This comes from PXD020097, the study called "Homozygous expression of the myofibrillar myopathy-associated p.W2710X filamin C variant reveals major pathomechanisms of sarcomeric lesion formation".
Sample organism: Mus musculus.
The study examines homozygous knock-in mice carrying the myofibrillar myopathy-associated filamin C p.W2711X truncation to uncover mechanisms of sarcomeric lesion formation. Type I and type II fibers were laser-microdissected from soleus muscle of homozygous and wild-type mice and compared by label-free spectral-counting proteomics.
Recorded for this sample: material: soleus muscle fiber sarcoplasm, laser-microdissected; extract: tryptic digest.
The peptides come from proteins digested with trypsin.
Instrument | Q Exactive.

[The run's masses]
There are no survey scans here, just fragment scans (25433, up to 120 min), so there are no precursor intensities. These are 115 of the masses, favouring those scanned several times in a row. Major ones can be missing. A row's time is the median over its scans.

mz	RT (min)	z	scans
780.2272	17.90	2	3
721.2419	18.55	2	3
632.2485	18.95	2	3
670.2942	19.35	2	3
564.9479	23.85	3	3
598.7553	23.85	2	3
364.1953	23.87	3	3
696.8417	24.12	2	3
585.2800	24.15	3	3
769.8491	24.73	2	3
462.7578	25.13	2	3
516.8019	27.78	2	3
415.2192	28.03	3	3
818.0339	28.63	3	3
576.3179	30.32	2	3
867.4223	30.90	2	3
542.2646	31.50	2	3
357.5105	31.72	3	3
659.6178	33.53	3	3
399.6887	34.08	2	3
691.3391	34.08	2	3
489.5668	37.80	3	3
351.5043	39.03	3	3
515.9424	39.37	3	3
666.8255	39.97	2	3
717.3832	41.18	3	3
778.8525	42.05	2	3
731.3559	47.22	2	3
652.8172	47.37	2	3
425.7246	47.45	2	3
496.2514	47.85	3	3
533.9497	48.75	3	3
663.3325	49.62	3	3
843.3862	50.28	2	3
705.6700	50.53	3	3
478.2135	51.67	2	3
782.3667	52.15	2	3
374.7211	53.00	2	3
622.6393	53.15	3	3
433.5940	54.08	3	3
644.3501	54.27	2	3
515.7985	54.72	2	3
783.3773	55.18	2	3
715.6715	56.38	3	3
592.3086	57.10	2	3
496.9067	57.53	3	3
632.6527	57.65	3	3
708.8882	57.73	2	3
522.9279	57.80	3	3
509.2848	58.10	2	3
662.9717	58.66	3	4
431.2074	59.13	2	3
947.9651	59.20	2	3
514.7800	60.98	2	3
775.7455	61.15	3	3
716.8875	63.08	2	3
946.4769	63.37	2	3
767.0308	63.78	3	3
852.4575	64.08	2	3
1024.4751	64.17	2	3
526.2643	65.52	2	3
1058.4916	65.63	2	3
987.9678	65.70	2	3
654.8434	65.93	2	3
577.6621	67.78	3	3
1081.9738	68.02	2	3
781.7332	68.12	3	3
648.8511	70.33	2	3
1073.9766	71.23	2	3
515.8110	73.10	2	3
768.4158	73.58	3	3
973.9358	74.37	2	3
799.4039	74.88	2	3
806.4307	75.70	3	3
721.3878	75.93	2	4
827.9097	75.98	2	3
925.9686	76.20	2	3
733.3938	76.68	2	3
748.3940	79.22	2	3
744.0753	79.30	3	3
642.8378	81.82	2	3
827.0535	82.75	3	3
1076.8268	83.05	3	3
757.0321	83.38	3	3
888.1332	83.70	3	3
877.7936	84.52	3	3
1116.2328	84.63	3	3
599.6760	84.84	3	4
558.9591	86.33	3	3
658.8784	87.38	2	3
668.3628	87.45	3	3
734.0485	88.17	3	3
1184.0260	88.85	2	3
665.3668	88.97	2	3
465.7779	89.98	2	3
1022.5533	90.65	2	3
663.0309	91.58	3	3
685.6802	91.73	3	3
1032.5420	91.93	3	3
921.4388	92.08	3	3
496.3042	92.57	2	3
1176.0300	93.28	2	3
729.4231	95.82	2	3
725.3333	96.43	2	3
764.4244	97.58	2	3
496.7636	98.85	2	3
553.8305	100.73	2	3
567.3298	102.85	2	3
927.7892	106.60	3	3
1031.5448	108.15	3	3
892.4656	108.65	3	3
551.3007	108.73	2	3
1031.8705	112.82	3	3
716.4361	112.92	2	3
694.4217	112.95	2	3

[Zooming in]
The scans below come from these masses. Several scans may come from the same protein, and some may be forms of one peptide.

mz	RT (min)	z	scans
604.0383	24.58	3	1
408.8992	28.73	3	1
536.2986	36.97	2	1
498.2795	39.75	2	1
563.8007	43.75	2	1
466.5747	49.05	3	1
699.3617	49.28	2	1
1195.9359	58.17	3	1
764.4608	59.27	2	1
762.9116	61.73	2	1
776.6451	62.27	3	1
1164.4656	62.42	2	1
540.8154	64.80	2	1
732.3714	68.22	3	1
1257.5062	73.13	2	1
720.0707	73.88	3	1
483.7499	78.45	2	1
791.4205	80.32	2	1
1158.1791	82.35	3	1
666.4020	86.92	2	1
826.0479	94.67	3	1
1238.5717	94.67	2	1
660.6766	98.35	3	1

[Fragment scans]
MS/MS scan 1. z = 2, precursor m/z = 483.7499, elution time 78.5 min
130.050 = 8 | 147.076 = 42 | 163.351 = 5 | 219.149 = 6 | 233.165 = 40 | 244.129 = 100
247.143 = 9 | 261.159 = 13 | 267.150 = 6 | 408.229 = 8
Rank 1: LFFVSEPQ
Match probability: 99%
Fragment annotation:
130.050  y1-NH3
147.076  y1
219.149  int(FV-CO)
233.165  a2
244.129  y2
247.143  int(FV)
261.159  b2
408.229  b3

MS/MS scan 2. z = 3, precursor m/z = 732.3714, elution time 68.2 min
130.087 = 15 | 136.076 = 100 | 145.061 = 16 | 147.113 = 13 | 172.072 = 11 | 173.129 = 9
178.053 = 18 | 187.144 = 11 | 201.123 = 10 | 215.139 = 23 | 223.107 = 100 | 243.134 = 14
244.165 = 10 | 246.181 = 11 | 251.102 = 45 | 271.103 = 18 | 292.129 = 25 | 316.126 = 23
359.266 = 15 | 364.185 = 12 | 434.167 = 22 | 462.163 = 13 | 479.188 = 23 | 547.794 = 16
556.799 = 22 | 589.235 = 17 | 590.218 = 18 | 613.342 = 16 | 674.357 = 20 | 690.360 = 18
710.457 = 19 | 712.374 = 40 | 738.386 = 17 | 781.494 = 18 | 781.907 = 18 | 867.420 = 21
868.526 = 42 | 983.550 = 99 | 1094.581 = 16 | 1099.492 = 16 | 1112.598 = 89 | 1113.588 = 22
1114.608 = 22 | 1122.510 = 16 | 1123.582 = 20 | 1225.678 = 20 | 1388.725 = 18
Rank 1: SGGNYQISYLEN(deam)SAHLTIVK
Match probability: 99%
Fragment annotation:
130.087  y1-NH3
136.076  imm. Y
145.061  b2
147.113  y1
172.072  int(GN)
173.129  int(IS-CO)
187.144  int(LT-CO)
201.123  int(IS)
215.139  int(LT)
223.107  int(SY-CO)
243.134  int(LE)
246.181  y2
251.102  int(SY)
292.129  int(YQ)
316.126  b4
359.266  y3
364.185  int(ISY)
462.163  b5-NH3
479.188  b5
547.794  y10-H2O^2
556.799  y10^2
589.235  b6-H2O
590.218  b6-NH3
613.342  y11^2
710.457  y6
738.386  y13^2
781.494  y7
868.526  y8
983.550  y9
1094.581  y10-H2O
1112.598  y10
1225.678  y11
1388.725  y12

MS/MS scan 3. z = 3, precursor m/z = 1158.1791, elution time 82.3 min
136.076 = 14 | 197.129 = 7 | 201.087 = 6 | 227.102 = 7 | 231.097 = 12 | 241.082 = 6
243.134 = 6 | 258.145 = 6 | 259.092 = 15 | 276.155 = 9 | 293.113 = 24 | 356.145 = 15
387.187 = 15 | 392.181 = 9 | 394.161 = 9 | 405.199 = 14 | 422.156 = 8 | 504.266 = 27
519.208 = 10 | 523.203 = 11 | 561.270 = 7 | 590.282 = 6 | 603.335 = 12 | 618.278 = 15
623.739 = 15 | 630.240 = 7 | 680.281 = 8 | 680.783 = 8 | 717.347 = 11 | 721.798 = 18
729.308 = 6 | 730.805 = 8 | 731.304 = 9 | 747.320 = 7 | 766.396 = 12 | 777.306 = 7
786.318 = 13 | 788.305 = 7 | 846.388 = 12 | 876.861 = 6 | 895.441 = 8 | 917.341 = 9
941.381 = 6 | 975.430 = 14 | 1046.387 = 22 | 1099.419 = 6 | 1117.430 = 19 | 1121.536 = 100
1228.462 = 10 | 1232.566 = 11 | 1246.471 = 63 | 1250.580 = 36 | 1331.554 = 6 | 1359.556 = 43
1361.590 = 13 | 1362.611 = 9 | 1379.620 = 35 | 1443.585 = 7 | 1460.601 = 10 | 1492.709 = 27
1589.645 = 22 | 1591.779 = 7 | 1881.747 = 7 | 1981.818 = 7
Rank 1: EEERDEEEAEITEYEVLEEPEEYVVEEK
Match probability: 99%
Fragment annotation:
136.076  imm. Y
201.087  int(EA)
227.102  int(EP)
231.097  a2
241.082  b2-H2O
243.134  int(EI)
258.145  y2-H2O
259.092  b2
276.155  y2
293.113  int(EY)
356.145  int(EEP)
387.187  y3-H2O
392.181  int(YEV)
394.161  int(TEY)
405.199  y3
422.156  int(EYE)
504.266  y4
519.208  int(PEEY)
523.203  int(TEYE)
561.270  y9^2
603.335  y5
618.278  int(PEEYV)
623.739  b10^2
680.281  b11^2
680.783  b11^2 13C
717.347  int(PEEYVV)
721.798  b12-H2O^2
730.805  b12^2
731.304  b12^2 13C
766.396  y6
786.318  b13-H2O^2
788.305  b6
876.861  b14^2
895.441  y7
917.341  b7
941.381  b15^2
1046.387  b8
1099.419  b9-H2O
1117.430  b9
1121.536  y9
1228.462  b10-H2O
1232.566  y10-H2O
1246.471  b10
1250.580  y10
1331.554  a11
1359.556  b11
1379.620  y11
1443.585  b12-NH3
1460.601  b12
1492.709  y12
1589.645  b13
1591.779  y13
1881.747  b15

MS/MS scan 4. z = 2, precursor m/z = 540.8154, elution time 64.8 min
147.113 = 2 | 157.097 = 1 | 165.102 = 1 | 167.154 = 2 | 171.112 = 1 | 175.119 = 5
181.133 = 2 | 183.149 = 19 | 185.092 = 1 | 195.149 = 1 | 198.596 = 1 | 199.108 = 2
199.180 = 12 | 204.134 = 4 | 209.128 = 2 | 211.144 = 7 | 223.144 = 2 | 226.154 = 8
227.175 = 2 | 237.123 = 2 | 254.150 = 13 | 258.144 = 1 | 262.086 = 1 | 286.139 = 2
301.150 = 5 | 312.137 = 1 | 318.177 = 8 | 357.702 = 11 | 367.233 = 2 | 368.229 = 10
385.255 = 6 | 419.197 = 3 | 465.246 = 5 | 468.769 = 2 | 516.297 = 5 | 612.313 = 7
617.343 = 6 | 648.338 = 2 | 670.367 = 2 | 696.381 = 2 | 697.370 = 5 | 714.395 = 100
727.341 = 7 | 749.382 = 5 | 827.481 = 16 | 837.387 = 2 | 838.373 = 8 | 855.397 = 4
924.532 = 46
Rank 1: (cam)-VPIPTMPIR
Match probability: 85%
Fragment annotation:
157.097  b1
171.112  int(PT-CO)
175.119  y1
183.149  int(PI-CO)
199.108  int(PT)
211.144  int(PI)
226.154  a2
254.150  b2
357.702  y6^2
367.233  b3
368.229  y3-NH3
385.255  y3
516.297  y4
617.343  y5
697.370  y6-NH3
714.395  y6
827.481  y7
924.532  y8

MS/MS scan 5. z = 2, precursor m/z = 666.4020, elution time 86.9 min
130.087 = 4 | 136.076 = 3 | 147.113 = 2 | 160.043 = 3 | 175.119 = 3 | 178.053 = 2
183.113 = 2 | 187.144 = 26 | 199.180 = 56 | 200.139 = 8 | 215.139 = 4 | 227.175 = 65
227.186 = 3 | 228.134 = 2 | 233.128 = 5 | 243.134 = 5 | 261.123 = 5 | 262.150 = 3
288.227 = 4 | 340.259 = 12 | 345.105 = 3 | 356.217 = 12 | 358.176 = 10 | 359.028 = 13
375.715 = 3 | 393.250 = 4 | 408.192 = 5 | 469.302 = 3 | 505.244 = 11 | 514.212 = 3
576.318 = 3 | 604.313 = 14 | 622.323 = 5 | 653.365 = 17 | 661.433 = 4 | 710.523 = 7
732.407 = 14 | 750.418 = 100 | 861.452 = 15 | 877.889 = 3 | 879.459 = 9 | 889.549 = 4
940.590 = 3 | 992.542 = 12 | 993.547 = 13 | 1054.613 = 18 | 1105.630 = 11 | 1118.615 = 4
Rank 1: ILILEPPYFVK
Match probability: 99%
Fragment annotation:
130.087  y1-NH3
136.076  imm. Y
147.113  y1
199.180  a2
215.139  int(LE-CO)
227.175  b2
233.128  int(PY-CO)
243.134  int(LE)
261.123  int(PY)
340.259  b3
356.217  int(ILE)
358.176  int(PPY)
375.715  y6^2
393.250  y3
408.192  int(PYF)
469.302  int(LILE)
505.244  int(PPYF)
604.313  int(PPYFV)
653.365  y5
661.433  b6-H2O
750.418  y6
861.452  y7-H2O
879.459  y7
992.542  y8
993.547  y8 13C
1105.630  y9

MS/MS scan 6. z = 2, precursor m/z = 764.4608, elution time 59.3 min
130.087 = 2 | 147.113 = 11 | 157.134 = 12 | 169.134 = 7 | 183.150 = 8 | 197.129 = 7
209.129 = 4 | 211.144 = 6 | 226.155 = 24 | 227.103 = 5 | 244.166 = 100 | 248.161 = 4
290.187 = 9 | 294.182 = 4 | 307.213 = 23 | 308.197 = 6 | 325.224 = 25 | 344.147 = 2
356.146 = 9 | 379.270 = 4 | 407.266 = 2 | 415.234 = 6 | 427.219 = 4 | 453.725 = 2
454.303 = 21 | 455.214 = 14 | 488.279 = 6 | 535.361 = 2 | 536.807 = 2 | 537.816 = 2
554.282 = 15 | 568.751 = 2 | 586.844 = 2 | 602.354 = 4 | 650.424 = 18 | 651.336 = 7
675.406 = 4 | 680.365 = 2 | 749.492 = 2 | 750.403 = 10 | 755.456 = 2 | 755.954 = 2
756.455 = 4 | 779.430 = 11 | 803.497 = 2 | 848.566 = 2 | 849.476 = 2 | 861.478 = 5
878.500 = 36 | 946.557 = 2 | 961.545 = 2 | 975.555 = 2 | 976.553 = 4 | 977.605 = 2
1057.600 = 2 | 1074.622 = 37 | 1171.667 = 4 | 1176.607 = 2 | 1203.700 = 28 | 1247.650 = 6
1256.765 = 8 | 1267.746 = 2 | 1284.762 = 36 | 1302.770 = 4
Rank 1: KPVPEEVVPVPIPK
Match probability: 99%
Fragment annotation:
130.087  y1-NH3
147.113  y1
169.134  int(PV-CO)
183.150  int(PI-CO)
197.129  int(PV)
209.129  b2-NH3
211.144  int(PI)
226.155  b2
227.103  int(PE)
244.166  y2
294.182  int(PVP)
307.213  b3-H2O
308.197  b3-NH3
325.224  b3
356.146  int(PEE)
407.266  int(PVPI)
454.303  y4
455.214  int(VPEE)
488.279  b9^2
537.816  b10^2
554.282  int(PEEVV)
602.354  y11^2
650.424  y6
651.336  int(PVPEEV)
680.365  b6
749.492  y7
755.456  p-H2O^2
755.954  p-NH3^2
779.430  b7
848.566  y8
861.478  b8-NH3
878.500  b8
975.555  b9
977.605  y9
1057.600  b10-NH3
1074.622  b10
1171.667  b11
1203.700  y11
1256.765  a12
1284.762  b12
1302.770  y12

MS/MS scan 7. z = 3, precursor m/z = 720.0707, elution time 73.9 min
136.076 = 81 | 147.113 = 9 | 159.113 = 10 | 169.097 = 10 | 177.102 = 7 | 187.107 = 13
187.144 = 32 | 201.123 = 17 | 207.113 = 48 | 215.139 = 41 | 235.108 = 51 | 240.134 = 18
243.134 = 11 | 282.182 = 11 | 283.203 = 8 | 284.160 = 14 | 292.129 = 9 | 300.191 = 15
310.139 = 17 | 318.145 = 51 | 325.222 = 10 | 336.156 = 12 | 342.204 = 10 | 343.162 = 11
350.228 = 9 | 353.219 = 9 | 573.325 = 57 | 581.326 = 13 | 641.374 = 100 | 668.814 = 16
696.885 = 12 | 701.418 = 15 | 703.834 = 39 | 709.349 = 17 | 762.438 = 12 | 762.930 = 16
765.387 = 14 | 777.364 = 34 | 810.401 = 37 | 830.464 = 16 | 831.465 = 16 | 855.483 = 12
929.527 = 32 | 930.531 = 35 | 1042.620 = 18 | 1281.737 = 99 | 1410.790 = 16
Rank 1: YATLSVLEPAAIVEKPESIK
Match probability: 99%
Fragment annotation:
136.076  imm. Y
147.113  y1
159.113  int(SV-CO)
169.097  int(PA)
187.107  int(SV)
187.144  int(TL-CO)
201.123  int(LS)
207.113  a2
215.139  int(TL)
235.108  b2
240.134  int(PAA)
243.134  int(LE)
282.182  int(LSV-H2O)
300.191  int(LSV)
318.145  b3-H2O
336.156  b3
342.204  y6-H2O^2
353.219  int(PAAI)
573.325  y5
581.326  int(PAAIVE)
641.374  y12^2
696.885  y13-H2O^2
701.418  y6
762.438  y14^2
830.464  y7
831.465  y7 13C
855.483  y16^2
929.527  y8
930.531  y8 13C
1042.620  y9
1281.737  y12
1410.790  y13

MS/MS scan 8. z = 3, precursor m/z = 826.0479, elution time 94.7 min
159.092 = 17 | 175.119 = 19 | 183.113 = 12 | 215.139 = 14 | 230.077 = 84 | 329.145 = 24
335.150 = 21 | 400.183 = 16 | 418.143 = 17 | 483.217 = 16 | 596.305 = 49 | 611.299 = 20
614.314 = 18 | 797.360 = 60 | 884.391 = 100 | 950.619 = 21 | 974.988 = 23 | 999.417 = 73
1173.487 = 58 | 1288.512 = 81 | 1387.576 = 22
Rank 1: N(deam)NVATLVFTQVDSSDSGEYIC(cam)R
Match probability: 75%
Alternative assignments: NN(deam)VATLVFTQVDSSDSGEYIC(cam)R - 25%
Fragment annotation, taking the likeliest candidate:
175.119  y1
215.139  int(TL)
230.077  b2
329.145  b3
335.150  y2
400.183  b4
483.217  b5-H2O
596.305  b6-H2O
611.299  y4
614.314  b6
797.360  y6
884.391  y7
999.417  y8
1173.487  y10
1288.512  y11
1387.576  y12

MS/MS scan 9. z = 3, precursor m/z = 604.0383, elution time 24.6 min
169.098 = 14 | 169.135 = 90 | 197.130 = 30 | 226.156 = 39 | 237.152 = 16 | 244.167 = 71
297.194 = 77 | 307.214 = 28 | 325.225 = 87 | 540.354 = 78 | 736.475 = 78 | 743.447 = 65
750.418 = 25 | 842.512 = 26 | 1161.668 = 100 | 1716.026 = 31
Rank 1: KPVPVKPAQEPVPAKPK
Match probability: 90%
Fragment annotation:
169.098  int(PA)
169.135  int(PV-CO)
197.130  int(PV)
226.156  b2
244.167  y2
297.194  int(KPA)
307.214  b3-H2O
325.225  b3
540.354  y5
736.475  y7
743.447  y14^2
1161.668  y11

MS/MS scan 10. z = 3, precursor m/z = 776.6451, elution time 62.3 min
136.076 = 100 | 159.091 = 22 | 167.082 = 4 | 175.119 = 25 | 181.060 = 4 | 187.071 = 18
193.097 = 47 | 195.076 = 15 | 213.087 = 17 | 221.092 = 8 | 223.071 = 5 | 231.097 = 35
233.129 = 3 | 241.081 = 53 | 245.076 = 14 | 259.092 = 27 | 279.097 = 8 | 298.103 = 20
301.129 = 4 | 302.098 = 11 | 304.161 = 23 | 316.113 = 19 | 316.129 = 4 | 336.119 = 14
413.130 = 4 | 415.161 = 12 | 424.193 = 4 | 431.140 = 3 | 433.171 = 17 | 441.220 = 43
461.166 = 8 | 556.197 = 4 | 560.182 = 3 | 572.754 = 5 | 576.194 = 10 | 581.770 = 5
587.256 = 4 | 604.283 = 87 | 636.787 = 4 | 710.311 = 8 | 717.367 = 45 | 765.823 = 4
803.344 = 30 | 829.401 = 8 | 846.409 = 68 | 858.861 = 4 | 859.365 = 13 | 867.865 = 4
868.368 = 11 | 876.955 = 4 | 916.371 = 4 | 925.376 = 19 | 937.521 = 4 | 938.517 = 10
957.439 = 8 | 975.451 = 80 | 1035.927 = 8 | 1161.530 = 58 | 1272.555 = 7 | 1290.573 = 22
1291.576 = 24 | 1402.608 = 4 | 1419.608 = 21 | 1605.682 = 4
Rank 1: EEGYDEGEEEWEEIYHER
Match probability: 99%
Fragment annotation:
136.076  imm. Y
159.091  imm. W
175.119  y1
187.071  int(EG)
193.097  int(GY-CO)
221.092  int(GY)
231.097  a2
241.081  b2-H2O
245.076  int(DE)
259.092  b2
279.097  int(YD)
298.103  b3-H2O
301.129  int(YH)
302.098  int(DEG)
304.161  y2
316.113  b3
316.129  int(EW)
336.119  int(GYD)
424.193  y3-NH3
431.140  int(DEGE)
441.220  y3
461.166  b4-H2O
572.754  y8-NH3^2
576.194  b5-H2O
587.256  y4-NH3
604.283  y4
636.787  y9-H2O^2
710.311  y10^2
717.367  y5
765.823  y11-H2O^2
803.344  y12^2
846.409  y6
858.861  y13-H2O^2
867.865  y13^2
916.371  y14-H2O^2
925.376  y14^2
957.439  y7-H2O
975.451  y7
1161.530  y8
1272.555  y9-H2O
1290.573  y9
1291.576  y9 13C
1419.608  y10
1605.682  y12

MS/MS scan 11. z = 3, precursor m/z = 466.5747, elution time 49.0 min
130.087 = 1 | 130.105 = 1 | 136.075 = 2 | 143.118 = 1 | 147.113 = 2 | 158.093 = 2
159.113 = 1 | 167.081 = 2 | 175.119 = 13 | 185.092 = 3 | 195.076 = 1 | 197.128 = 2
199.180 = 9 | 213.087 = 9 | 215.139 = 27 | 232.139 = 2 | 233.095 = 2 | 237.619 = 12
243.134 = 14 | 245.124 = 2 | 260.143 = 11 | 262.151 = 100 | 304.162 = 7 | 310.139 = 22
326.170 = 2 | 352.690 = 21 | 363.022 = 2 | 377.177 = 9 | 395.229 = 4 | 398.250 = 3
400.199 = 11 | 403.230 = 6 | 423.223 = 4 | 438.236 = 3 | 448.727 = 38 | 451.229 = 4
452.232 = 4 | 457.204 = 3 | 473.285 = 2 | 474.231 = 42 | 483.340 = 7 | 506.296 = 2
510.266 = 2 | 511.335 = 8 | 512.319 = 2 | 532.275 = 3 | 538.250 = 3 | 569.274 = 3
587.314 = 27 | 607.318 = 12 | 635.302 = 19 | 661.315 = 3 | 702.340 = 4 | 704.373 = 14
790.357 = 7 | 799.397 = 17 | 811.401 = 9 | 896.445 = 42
Rank 1: LEMKPPDIPDSR
Match probability: 99%
Fragment annotation:
158.093  y1-NH3
175.119  y1
185.092  int(PD-CO)
213.087  int(PD)
215.139  a2
237.619  y4^2
243.134  b2
245.124  y2-NH3
260.143  int(MK)
262.151  y2
310.139  int(PPD)
326.170  int(PDI)
377.177  y3
400.199  y7^2
423.223  int(PPDI)
438.236  int(KPPD)
448.727  y8^2
457.204  y4-NH3
474.231  y4
538.250  int(PDIPD)
587.314  y5
635.302  int(PPDIPD)
702.340  y6
799.397  y7
811.401  b7
896.445  y8

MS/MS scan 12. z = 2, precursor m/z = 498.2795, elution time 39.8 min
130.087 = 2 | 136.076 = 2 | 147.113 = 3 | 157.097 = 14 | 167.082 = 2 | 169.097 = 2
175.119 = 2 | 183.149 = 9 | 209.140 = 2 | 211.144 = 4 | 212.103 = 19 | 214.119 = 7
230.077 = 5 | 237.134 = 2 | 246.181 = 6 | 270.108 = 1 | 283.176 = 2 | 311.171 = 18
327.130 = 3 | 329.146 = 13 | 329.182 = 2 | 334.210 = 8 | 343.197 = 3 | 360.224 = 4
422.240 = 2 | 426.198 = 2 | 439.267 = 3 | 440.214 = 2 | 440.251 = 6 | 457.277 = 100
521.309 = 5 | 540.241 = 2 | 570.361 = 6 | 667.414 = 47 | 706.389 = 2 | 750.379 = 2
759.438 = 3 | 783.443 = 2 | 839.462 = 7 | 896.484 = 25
Rank 1: VGGDPIPNVK
Match probability: 99%
Fragment annotation:
130.087  y1-NH3
147.113  y1
157.097  b2
183.149  int(PI-CO)
211.144  int(PI)
212.103  int(PN)
214.119  b3
230.077  int(GGD)
246.181  y2
270.108  int(GDP)
311.171  int(PNV)
327.130  int(GGDP)
329.146  b4
334.210  y6^2
343.197  y3-NH3
360.224  y3
422.240  int(PIPN)
426.198  b5
439.267  y4-H2O
440.251  y4-NH3
457.277  y4
521.309  int(PIPNV)
570.361  y5
667.414  y6
750.379  b8
839.462  y8
896.484  y9

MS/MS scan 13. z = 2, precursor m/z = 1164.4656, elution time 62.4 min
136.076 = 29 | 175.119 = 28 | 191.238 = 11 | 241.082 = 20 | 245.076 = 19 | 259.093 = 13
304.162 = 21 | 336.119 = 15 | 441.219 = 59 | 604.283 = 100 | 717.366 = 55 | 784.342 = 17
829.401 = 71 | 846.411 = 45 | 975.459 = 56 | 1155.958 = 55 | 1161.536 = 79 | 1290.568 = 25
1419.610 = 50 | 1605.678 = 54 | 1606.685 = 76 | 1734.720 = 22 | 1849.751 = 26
Same neutral mass as scan 10, in a different charge state and at about the same time. Shared peaks include scan 10's y4, y5, y6, y7, y8, y9, y10 and y12.
Rank 1: EEGYDEGEEEWEEIYHER
Match probability: 99%
Fragment annotation:
136.076  imm. Y
175.119  y1
241.082  b2-H2O
245.076  int(DE)
259.093  b2
304.162  y2
336.119  int(GYD)
441.219  y3
604.283  y4
717.366  y5
846.411  y6
975.459  y7
1155.958  p-NH3^2
1161.536  y8
1290.568  y9
1419.610  y10
1605.678  y12
1606.685  y12 13C
1734.720  y13
1849.751  y14

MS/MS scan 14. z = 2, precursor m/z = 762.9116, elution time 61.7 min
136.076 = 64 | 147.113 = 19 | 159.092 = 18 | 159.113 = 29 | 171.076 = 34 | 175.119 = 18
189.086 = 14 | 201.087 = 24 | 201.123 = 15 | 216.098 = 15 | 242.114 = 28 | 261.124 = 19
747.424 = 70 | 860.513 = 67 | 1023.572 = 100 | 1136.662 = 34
Rank 1: STAELYLTTK(fo)EIK
Match probability: 80%
Fragment annotation:
136.076  imm. Y
147.113  y1
171.076  b2-H2O
189.086  b2
201.087  int(AE)
242.114  b3-H2O
747.424  y6
860.513  y7
1023.572  y8
1136.662  y9

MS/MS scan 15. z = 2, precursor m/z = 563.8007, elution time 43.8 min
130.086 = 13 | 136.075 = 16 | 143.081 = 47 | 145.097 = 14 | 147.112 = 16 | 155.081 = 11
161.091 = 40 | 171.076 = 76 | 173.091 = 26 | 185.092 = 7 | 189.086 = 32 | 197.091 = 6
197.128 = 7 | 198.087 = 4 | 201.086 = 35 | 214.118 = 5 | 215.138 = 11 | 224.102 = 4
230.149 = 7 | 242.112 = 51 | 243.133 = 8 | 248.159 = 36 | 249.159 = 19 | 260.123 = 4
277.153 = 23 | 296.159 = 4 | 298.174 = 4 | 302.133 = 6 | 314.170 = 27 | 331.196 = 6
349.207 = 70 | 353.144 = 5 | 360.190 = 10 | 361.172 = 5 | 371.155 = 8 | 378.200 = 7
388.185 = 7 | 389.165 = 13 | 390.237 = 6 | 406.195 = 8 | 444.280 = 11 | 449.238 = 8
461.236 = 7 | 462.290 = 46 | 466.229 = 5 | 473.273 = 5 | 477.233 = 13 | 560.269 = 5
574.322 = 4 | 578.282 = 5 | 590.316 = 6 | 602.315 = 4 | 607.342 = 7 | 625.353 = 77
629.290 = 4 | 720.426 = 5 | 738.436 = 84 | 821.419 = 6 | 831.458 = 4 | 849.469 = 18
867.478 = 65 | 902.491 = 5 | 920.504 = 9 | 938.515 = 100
Rank 1: STAELYLTTK
Match probability: 99%
Fragment annotation:
130.086  y1-NH3
136.075  imm. Y
145.097  int(TA-CO)
147.112  y1
155.081  int(TA-H2O)
161.091  a2
171.076  b2-H2O
173.091  int(TA)
189.086  b2
197.128  int(LT-H2O)
201.086  int(AE)
215.138  int(LT)
230.149  y2-H2O
242.112  b3-H2O
243.133  int(EL)
248.159  y2
249.159  int(LY-CO)
260.123  b3
277.153  int(LY)
296.159  int(AEL-H2O)
302.133  int(TAE)
314.170  int(AEL)
331.196  y3-H2O
349.207  y3
360.190  int(YLT-H2O)
361.172  a4
371.155  b4-H2O
378.200  int(YLT)
388.185  int(ELY-H2O)
389.165  b4
390.237  int(LYL)
406.195  int(ELY)
444.280  y4-H2O
462.290  y4
477.233  int(AELY)
607.342  y5-H2O
625.353  y5
720.426  y6-H2O
738.436  y6
849.469  y7-H2O
867.478  y7
920.504  y8-H2O
938.515  y8

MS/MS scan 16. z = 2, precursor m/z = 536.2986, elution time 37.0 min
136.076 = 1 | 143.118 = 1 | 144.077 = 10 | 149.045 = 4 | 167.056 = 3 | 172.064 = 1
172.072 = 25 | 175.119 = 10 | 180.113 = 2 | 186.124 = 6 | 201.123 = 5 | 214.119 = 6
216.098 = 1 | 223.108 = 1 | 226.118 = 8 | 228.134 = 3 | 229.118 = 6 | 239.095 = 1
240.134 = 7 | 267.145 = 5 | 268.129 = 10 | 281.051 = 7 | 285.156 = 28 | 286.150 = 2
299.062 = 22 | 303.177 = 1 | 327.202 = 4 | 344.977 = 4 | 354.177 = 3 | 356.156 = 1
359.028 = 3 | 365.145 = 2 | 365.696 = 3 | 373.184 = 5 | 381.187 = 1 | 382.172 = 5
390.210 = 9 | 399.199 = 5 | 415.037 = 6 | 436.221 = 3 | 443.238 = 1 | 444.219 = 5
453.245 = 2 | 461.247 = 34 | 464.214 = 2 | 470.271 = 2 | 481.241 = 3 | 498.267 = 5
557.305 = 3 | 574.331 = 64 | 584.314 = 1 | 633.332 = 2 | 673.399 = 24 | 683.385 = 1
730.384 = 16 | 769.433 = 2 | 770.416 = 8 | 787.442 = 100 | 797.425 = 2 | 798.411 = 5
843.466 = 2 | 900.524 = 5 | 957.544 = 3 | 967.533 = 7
Rank 1: NGINVIASQR
Match probability: 99%
Fragment annotation:
144.077  a2
172.072  b2
175.119  y1
186.124  int(NV-CO)
214.119  int(NV)
216.098  int(SQ)
228.134  int(IN)
267.145  b3-H2O
268.129  b3-NH3
285.156  b3
286.150  y2-NH3
303.177  y2
327.202  int(INV)
373.184  y3-NH3
381.187  b4-H2O
382.172  b4-NH3
390.210  y3
399.199  b4
443.238  y4-H2O
444.219  y4-NH3
461.247  y4
470.271  y9-H2O^2
481.241  b5-NH3
498.267  b5
557.305  y5-NH3
574.331  y5
673.399  y6
770.416  y7-NH3
787.442  y7
900.524  y8
957.544  y9

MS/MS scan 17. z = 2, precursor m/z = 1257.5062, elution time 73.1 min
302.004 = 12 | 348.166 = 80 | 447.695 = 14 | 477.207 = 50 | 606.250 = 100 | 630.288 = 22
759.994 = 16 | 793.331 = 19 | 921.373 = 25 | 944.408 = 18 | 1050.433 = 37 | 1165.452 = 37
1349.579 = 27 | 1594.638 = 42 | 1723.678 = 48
Rank 1: (pyro)-QVHEEWEEDFEEGQEYYER
Match probability: 90%
Fragment annotation:
348.166  b3
477.207  b4
606.250  b5
630.288  y4
921.373  b7
944.408  y7
1165.452  b9
1349.579  y10

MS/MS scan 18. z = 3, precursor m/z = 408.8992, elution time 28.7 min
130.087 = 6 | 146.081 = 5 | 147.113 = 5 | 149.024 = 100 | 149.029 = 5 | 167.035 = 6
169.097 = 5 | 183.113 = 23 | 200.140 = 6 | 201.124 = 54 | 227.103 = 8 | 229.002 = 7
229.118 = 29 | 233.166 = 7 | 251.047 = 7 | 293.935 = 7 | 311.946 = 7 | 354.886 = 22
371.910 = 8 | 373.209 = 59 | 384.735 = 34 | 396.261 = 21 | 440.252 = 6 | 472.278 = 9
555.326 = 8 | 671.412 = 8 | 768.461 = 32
Rank 1: VEVEPAKVPEK
Match probability: 99%
Fragment annotation:
130.087  y1-NH3
147.113  y1
169.097  int(PA)
200.140  int(AK)
201.124  a2
227.103  int(EP)
229.118  b2
373.209  y3
384.735  y7^2
396.261  int(PAKV)
440.252  y8-H2O^2
472.278  y4
671.412  y6
768.461  y7

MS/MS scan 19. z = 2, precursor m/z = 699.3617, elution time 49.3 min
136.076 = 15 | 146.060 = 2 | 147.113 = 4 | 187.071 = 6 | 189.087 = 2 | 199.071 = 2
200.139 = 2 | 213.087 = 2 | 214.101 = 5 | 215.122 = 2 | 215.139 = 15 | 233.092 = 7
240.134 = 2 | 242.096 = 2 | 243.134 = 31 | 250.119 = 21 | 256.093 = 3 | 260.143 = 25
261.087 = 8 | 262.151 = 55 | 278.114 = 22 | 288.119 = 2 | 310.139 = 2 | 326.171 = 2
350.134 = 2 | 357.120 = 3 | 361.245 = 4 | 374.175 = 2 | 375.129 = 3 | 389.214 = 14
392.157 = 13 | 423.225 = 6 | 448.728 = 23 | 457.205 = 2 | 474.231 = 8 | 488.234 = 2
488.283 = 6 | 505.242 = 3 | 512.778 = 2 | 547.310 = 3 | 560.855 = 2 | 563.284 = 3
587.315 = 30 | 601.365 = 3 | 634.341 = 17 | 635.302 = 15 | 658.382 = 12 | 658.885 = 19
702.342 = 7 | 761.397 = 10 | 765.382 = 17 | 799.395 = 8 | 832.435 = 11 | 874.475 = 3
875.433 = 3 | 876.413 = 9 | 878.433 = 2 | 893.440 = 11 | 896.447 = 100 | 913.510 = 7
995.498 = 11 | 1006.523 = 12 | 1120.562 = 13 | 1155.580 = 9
The same neutral mass as scan 11, in a different charge state and at about the same time. The peaks in common include scan 11's b2, y2, y4, y5, y6, y7, y8 and y8^2.
Rank 1: LEMKPPDIPDSR
Match probability: 99%
Fragment annotation:
213.087  int(PD)
215.139  a2
243.134  b2
260.143  int(MK)
262.151  y2
310.139  int(PPD)
326.171  int(PDI)
374.175  b3
423.225  int(PPDI)
448.728  y8^2
457.205  y4-NH3
474.231  y4
512.778  y9^2
587.315  y5
635.302  int(PPDIPD)
702.342  y6
799.395  y7
878.433  y8-H2O
896.447  y8
1006.523  y9-H2O
1155.580  y10
Further peaks fit a co-eluting peptide: DTGEYAC(cam)LVGGQK/2 at m/z 699.32, with y1 147.113, y4 389.214, y5 488.283, y6 601.365, y7 761.397, y8 832.435, y9 995.498

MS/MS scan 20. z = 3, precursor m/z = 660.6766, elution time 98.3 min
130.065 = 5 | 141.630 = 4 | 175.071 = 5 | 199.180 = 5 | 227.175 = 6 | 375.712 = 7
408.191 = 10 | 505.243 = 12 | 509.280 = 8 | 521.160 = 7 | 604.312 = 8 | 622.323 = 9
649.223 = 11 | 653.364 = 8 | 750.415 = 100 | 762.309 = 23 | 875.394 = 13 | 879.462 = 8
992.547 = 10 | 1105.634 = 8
Compared with scan 5, the neutral mass is about 648.22 Da heavier. Shared peaks include that scan's y5, y6, y6^2, y7, y8 and y9. Shifted by that mass: that scan's b2 to 875.394 (b8 here).
Rank 1: DSC(cam)SAQILILEPPYFVK
Match probability: 99%
Fragment annotation:
175.071  a2
199.180  int(IL-CO)
227.175  int(IL)
375.712  y6^2
408.191  int(PYF)
505.243  int(PPYF)
521.160  b5
604.312  int(PPYFV)
649.223  b6
653.364  y5
750.415  y6
762.309  b7
875.394  b8
879.462  y7
992.547  y8
1105.634  y9

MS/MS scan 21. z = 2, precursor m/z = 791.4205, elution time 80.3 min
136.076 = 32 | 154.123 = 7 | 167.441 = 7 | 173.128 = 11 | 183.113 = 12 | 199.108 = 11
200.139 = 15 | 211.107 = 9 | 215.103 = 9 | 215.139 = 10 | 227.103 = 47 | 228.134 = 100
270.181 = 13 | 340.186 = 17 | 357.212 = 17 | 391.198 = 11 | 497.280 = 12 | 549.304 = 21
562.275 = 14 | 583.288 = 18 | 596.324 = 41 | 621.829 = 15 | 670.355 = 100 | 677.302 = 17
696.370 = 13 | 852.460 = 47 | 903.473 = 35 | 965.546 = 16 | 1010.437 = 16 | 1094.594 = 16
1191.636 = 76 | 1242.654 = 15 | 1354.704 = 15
Rank 1: INYPEIK(fo)LSWYK
Match probability: 90%
Fragment annotation:
136.076  imm. Y
199.108  int(PE-CO)
200.139  a2
211.107  b2-NH3
227.103  int(PE)
228.134  b2
270.181  int(IK(fo))
340.186  int(PEI)
357.212  int(K(fo)LS)
391.198  b3
583.288  y4
596.324  y9^2
696.370  y5
852.460  y6
965.546  y7
1094.594  y8
1191.636  y9
1354.704  y10

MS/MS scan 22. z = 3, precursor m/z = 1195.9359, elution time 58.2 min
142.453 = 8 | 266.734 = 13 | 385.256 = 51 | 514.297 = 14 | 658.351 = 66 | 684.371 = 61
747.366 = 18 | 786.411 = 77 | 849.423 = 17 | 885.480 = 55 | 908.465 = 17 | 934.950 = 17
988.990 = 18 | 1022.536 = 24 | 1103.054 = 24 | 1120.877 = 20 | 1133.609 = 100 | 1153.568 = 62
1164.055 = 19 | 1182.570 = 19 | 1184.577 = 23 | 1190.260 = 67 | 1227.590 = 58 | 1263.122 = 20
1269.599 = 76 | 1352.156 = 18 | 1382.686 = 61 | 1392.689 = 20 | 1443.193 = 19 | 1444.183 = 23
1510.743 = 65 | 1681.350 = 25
Rank 1: KPPVFDQHLAPVTASEGDSVQLSC(cam)HVQGSEPIR
Match probability: 90%
Fragment annotation:
385.256  y3
514.297  y4
658.351  y6
684.371  b6
747.366  y13-NH3^2
786.411  y7
885.480  y8
934.950  y17^2
988.990  b19^2
1022.536  y9
1120.877  y31^3
1133.609  b10
1182.570  y10
1190.260  p-NH3^3
1269.599  y11
1382.686  y12
1443.193  y27-NH3^2
1510.743  y13

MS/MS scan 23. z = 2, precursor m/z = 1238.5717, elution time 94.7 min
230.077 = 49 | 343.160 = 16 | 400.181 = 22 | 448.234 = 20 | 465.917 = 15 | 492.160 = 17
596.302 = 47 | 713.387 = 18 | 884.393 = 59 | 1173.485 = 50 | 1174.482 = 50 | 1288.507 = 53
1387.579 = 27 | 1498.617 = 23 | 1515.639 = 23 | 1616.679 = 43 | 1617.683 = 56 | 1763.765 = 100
Rank 1: N(deam)NVATLVFTQVDSSDSGEYIC(cam)R
Match probability: 60%
Alternative assignments: NN(deam)VATLVFTQVDSSDSGEYIC(cam)R - 25%
Fragment annotation, taking the likeliest candidate:
230.077  b2
343.160  int(QVD)
400.181  b4
448.234  y3
596.302  b6-H2O
713.387  b7
884.393  y7
1173.485  y10
1174.482  y10 13C
1288.507  y11
1387.579  y12
1498.617  y13-NH3
1515.639  y13
1616.679  y14
1617.683  y14 13C
1763.765  y15

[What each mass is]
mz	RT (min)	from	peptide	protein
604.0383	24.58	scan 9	KPVPVKPAQEPVPAKPK	Ttn
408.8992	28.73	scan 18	VEVEPAKVPEK	Ttn
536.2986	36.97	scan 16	NGINVIASQR	Ttn
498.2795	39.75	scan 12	VGGDPIPNVK	Ttn
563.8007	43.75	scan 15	STAELYLTTK	Ttn
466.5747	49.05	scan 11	LEMKPPDIPDSR	Ttn
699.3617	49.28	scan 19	LEMKPPDIPDSR	Ttn
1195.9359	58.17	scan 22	KPPVFDQHLAPVTASEGDSVQLSC(cam)HVQGSEPIR	Ttn
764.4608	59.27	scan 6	KPVPEEVVPVPIPK	Ttn
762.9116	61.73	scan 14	STAELYLTTK(fo)EIK (uncertain)	Ttn, if the peptide is right
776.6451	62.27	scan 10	EEGYDEGEEEWEEIYHER	Ttn
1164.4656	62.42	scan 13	EEGYDEGEEEWEEIYHER	Ttn
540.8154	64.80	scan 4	(cam)-VPIPTMPIR	Ttn
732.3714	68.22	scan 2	SGGNYQISYLEN(deam)SAHLTIVK	Ttn
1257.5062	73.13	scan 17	(pyro)-QVHEEWEEDFEEGQEYYER	Ttn
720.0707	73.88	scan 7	YATLSVLEPAAIVEKPESIK	Ttn
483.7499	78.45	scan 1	LFFVSEPQ	Ttn
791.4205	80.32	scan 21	INYPEIK(fo)LSWYK	Ttn
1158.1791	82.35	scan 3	EEERDEEEAEITEYEVLEEPEEYVVEEK	Ttn
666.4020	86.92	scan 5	ILILEPPYFVK	Ttn
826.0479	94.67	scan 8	N(deam)NVATLVFTQVDSSDSGEYIC(cam)R (site uncertain)	Ttn
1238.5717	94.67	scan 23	N(deam)NVATLVFTQVDSSDSGEYIC(cam)R (site uncertain)	Ttn
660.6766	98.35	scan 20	DSC(cam)SAQILILEPPYFVK	Ttn

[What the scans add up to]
- Scans 1, 2, 3, 4, 5, 6, 7, 8, 9, 10, 11, 12, 13, 15, 16, 17, 18, 19, 20, 21, 22 and 23: 19 peptides of Titin (Ttn, A2ASS6). These scans cover residues 8465-8484, 8792-8801, 8837-8853, 8901-8922, 9083-9102, 9232-9264, 9342-9349, 9365-9374, 9569-9580, 9805-9814, 9818-9838, 9998-10034, 10180-10193, 10390-10417, 10425-10435 and 10665-10681 of its 35213 residues. Scan 14 may belong here too.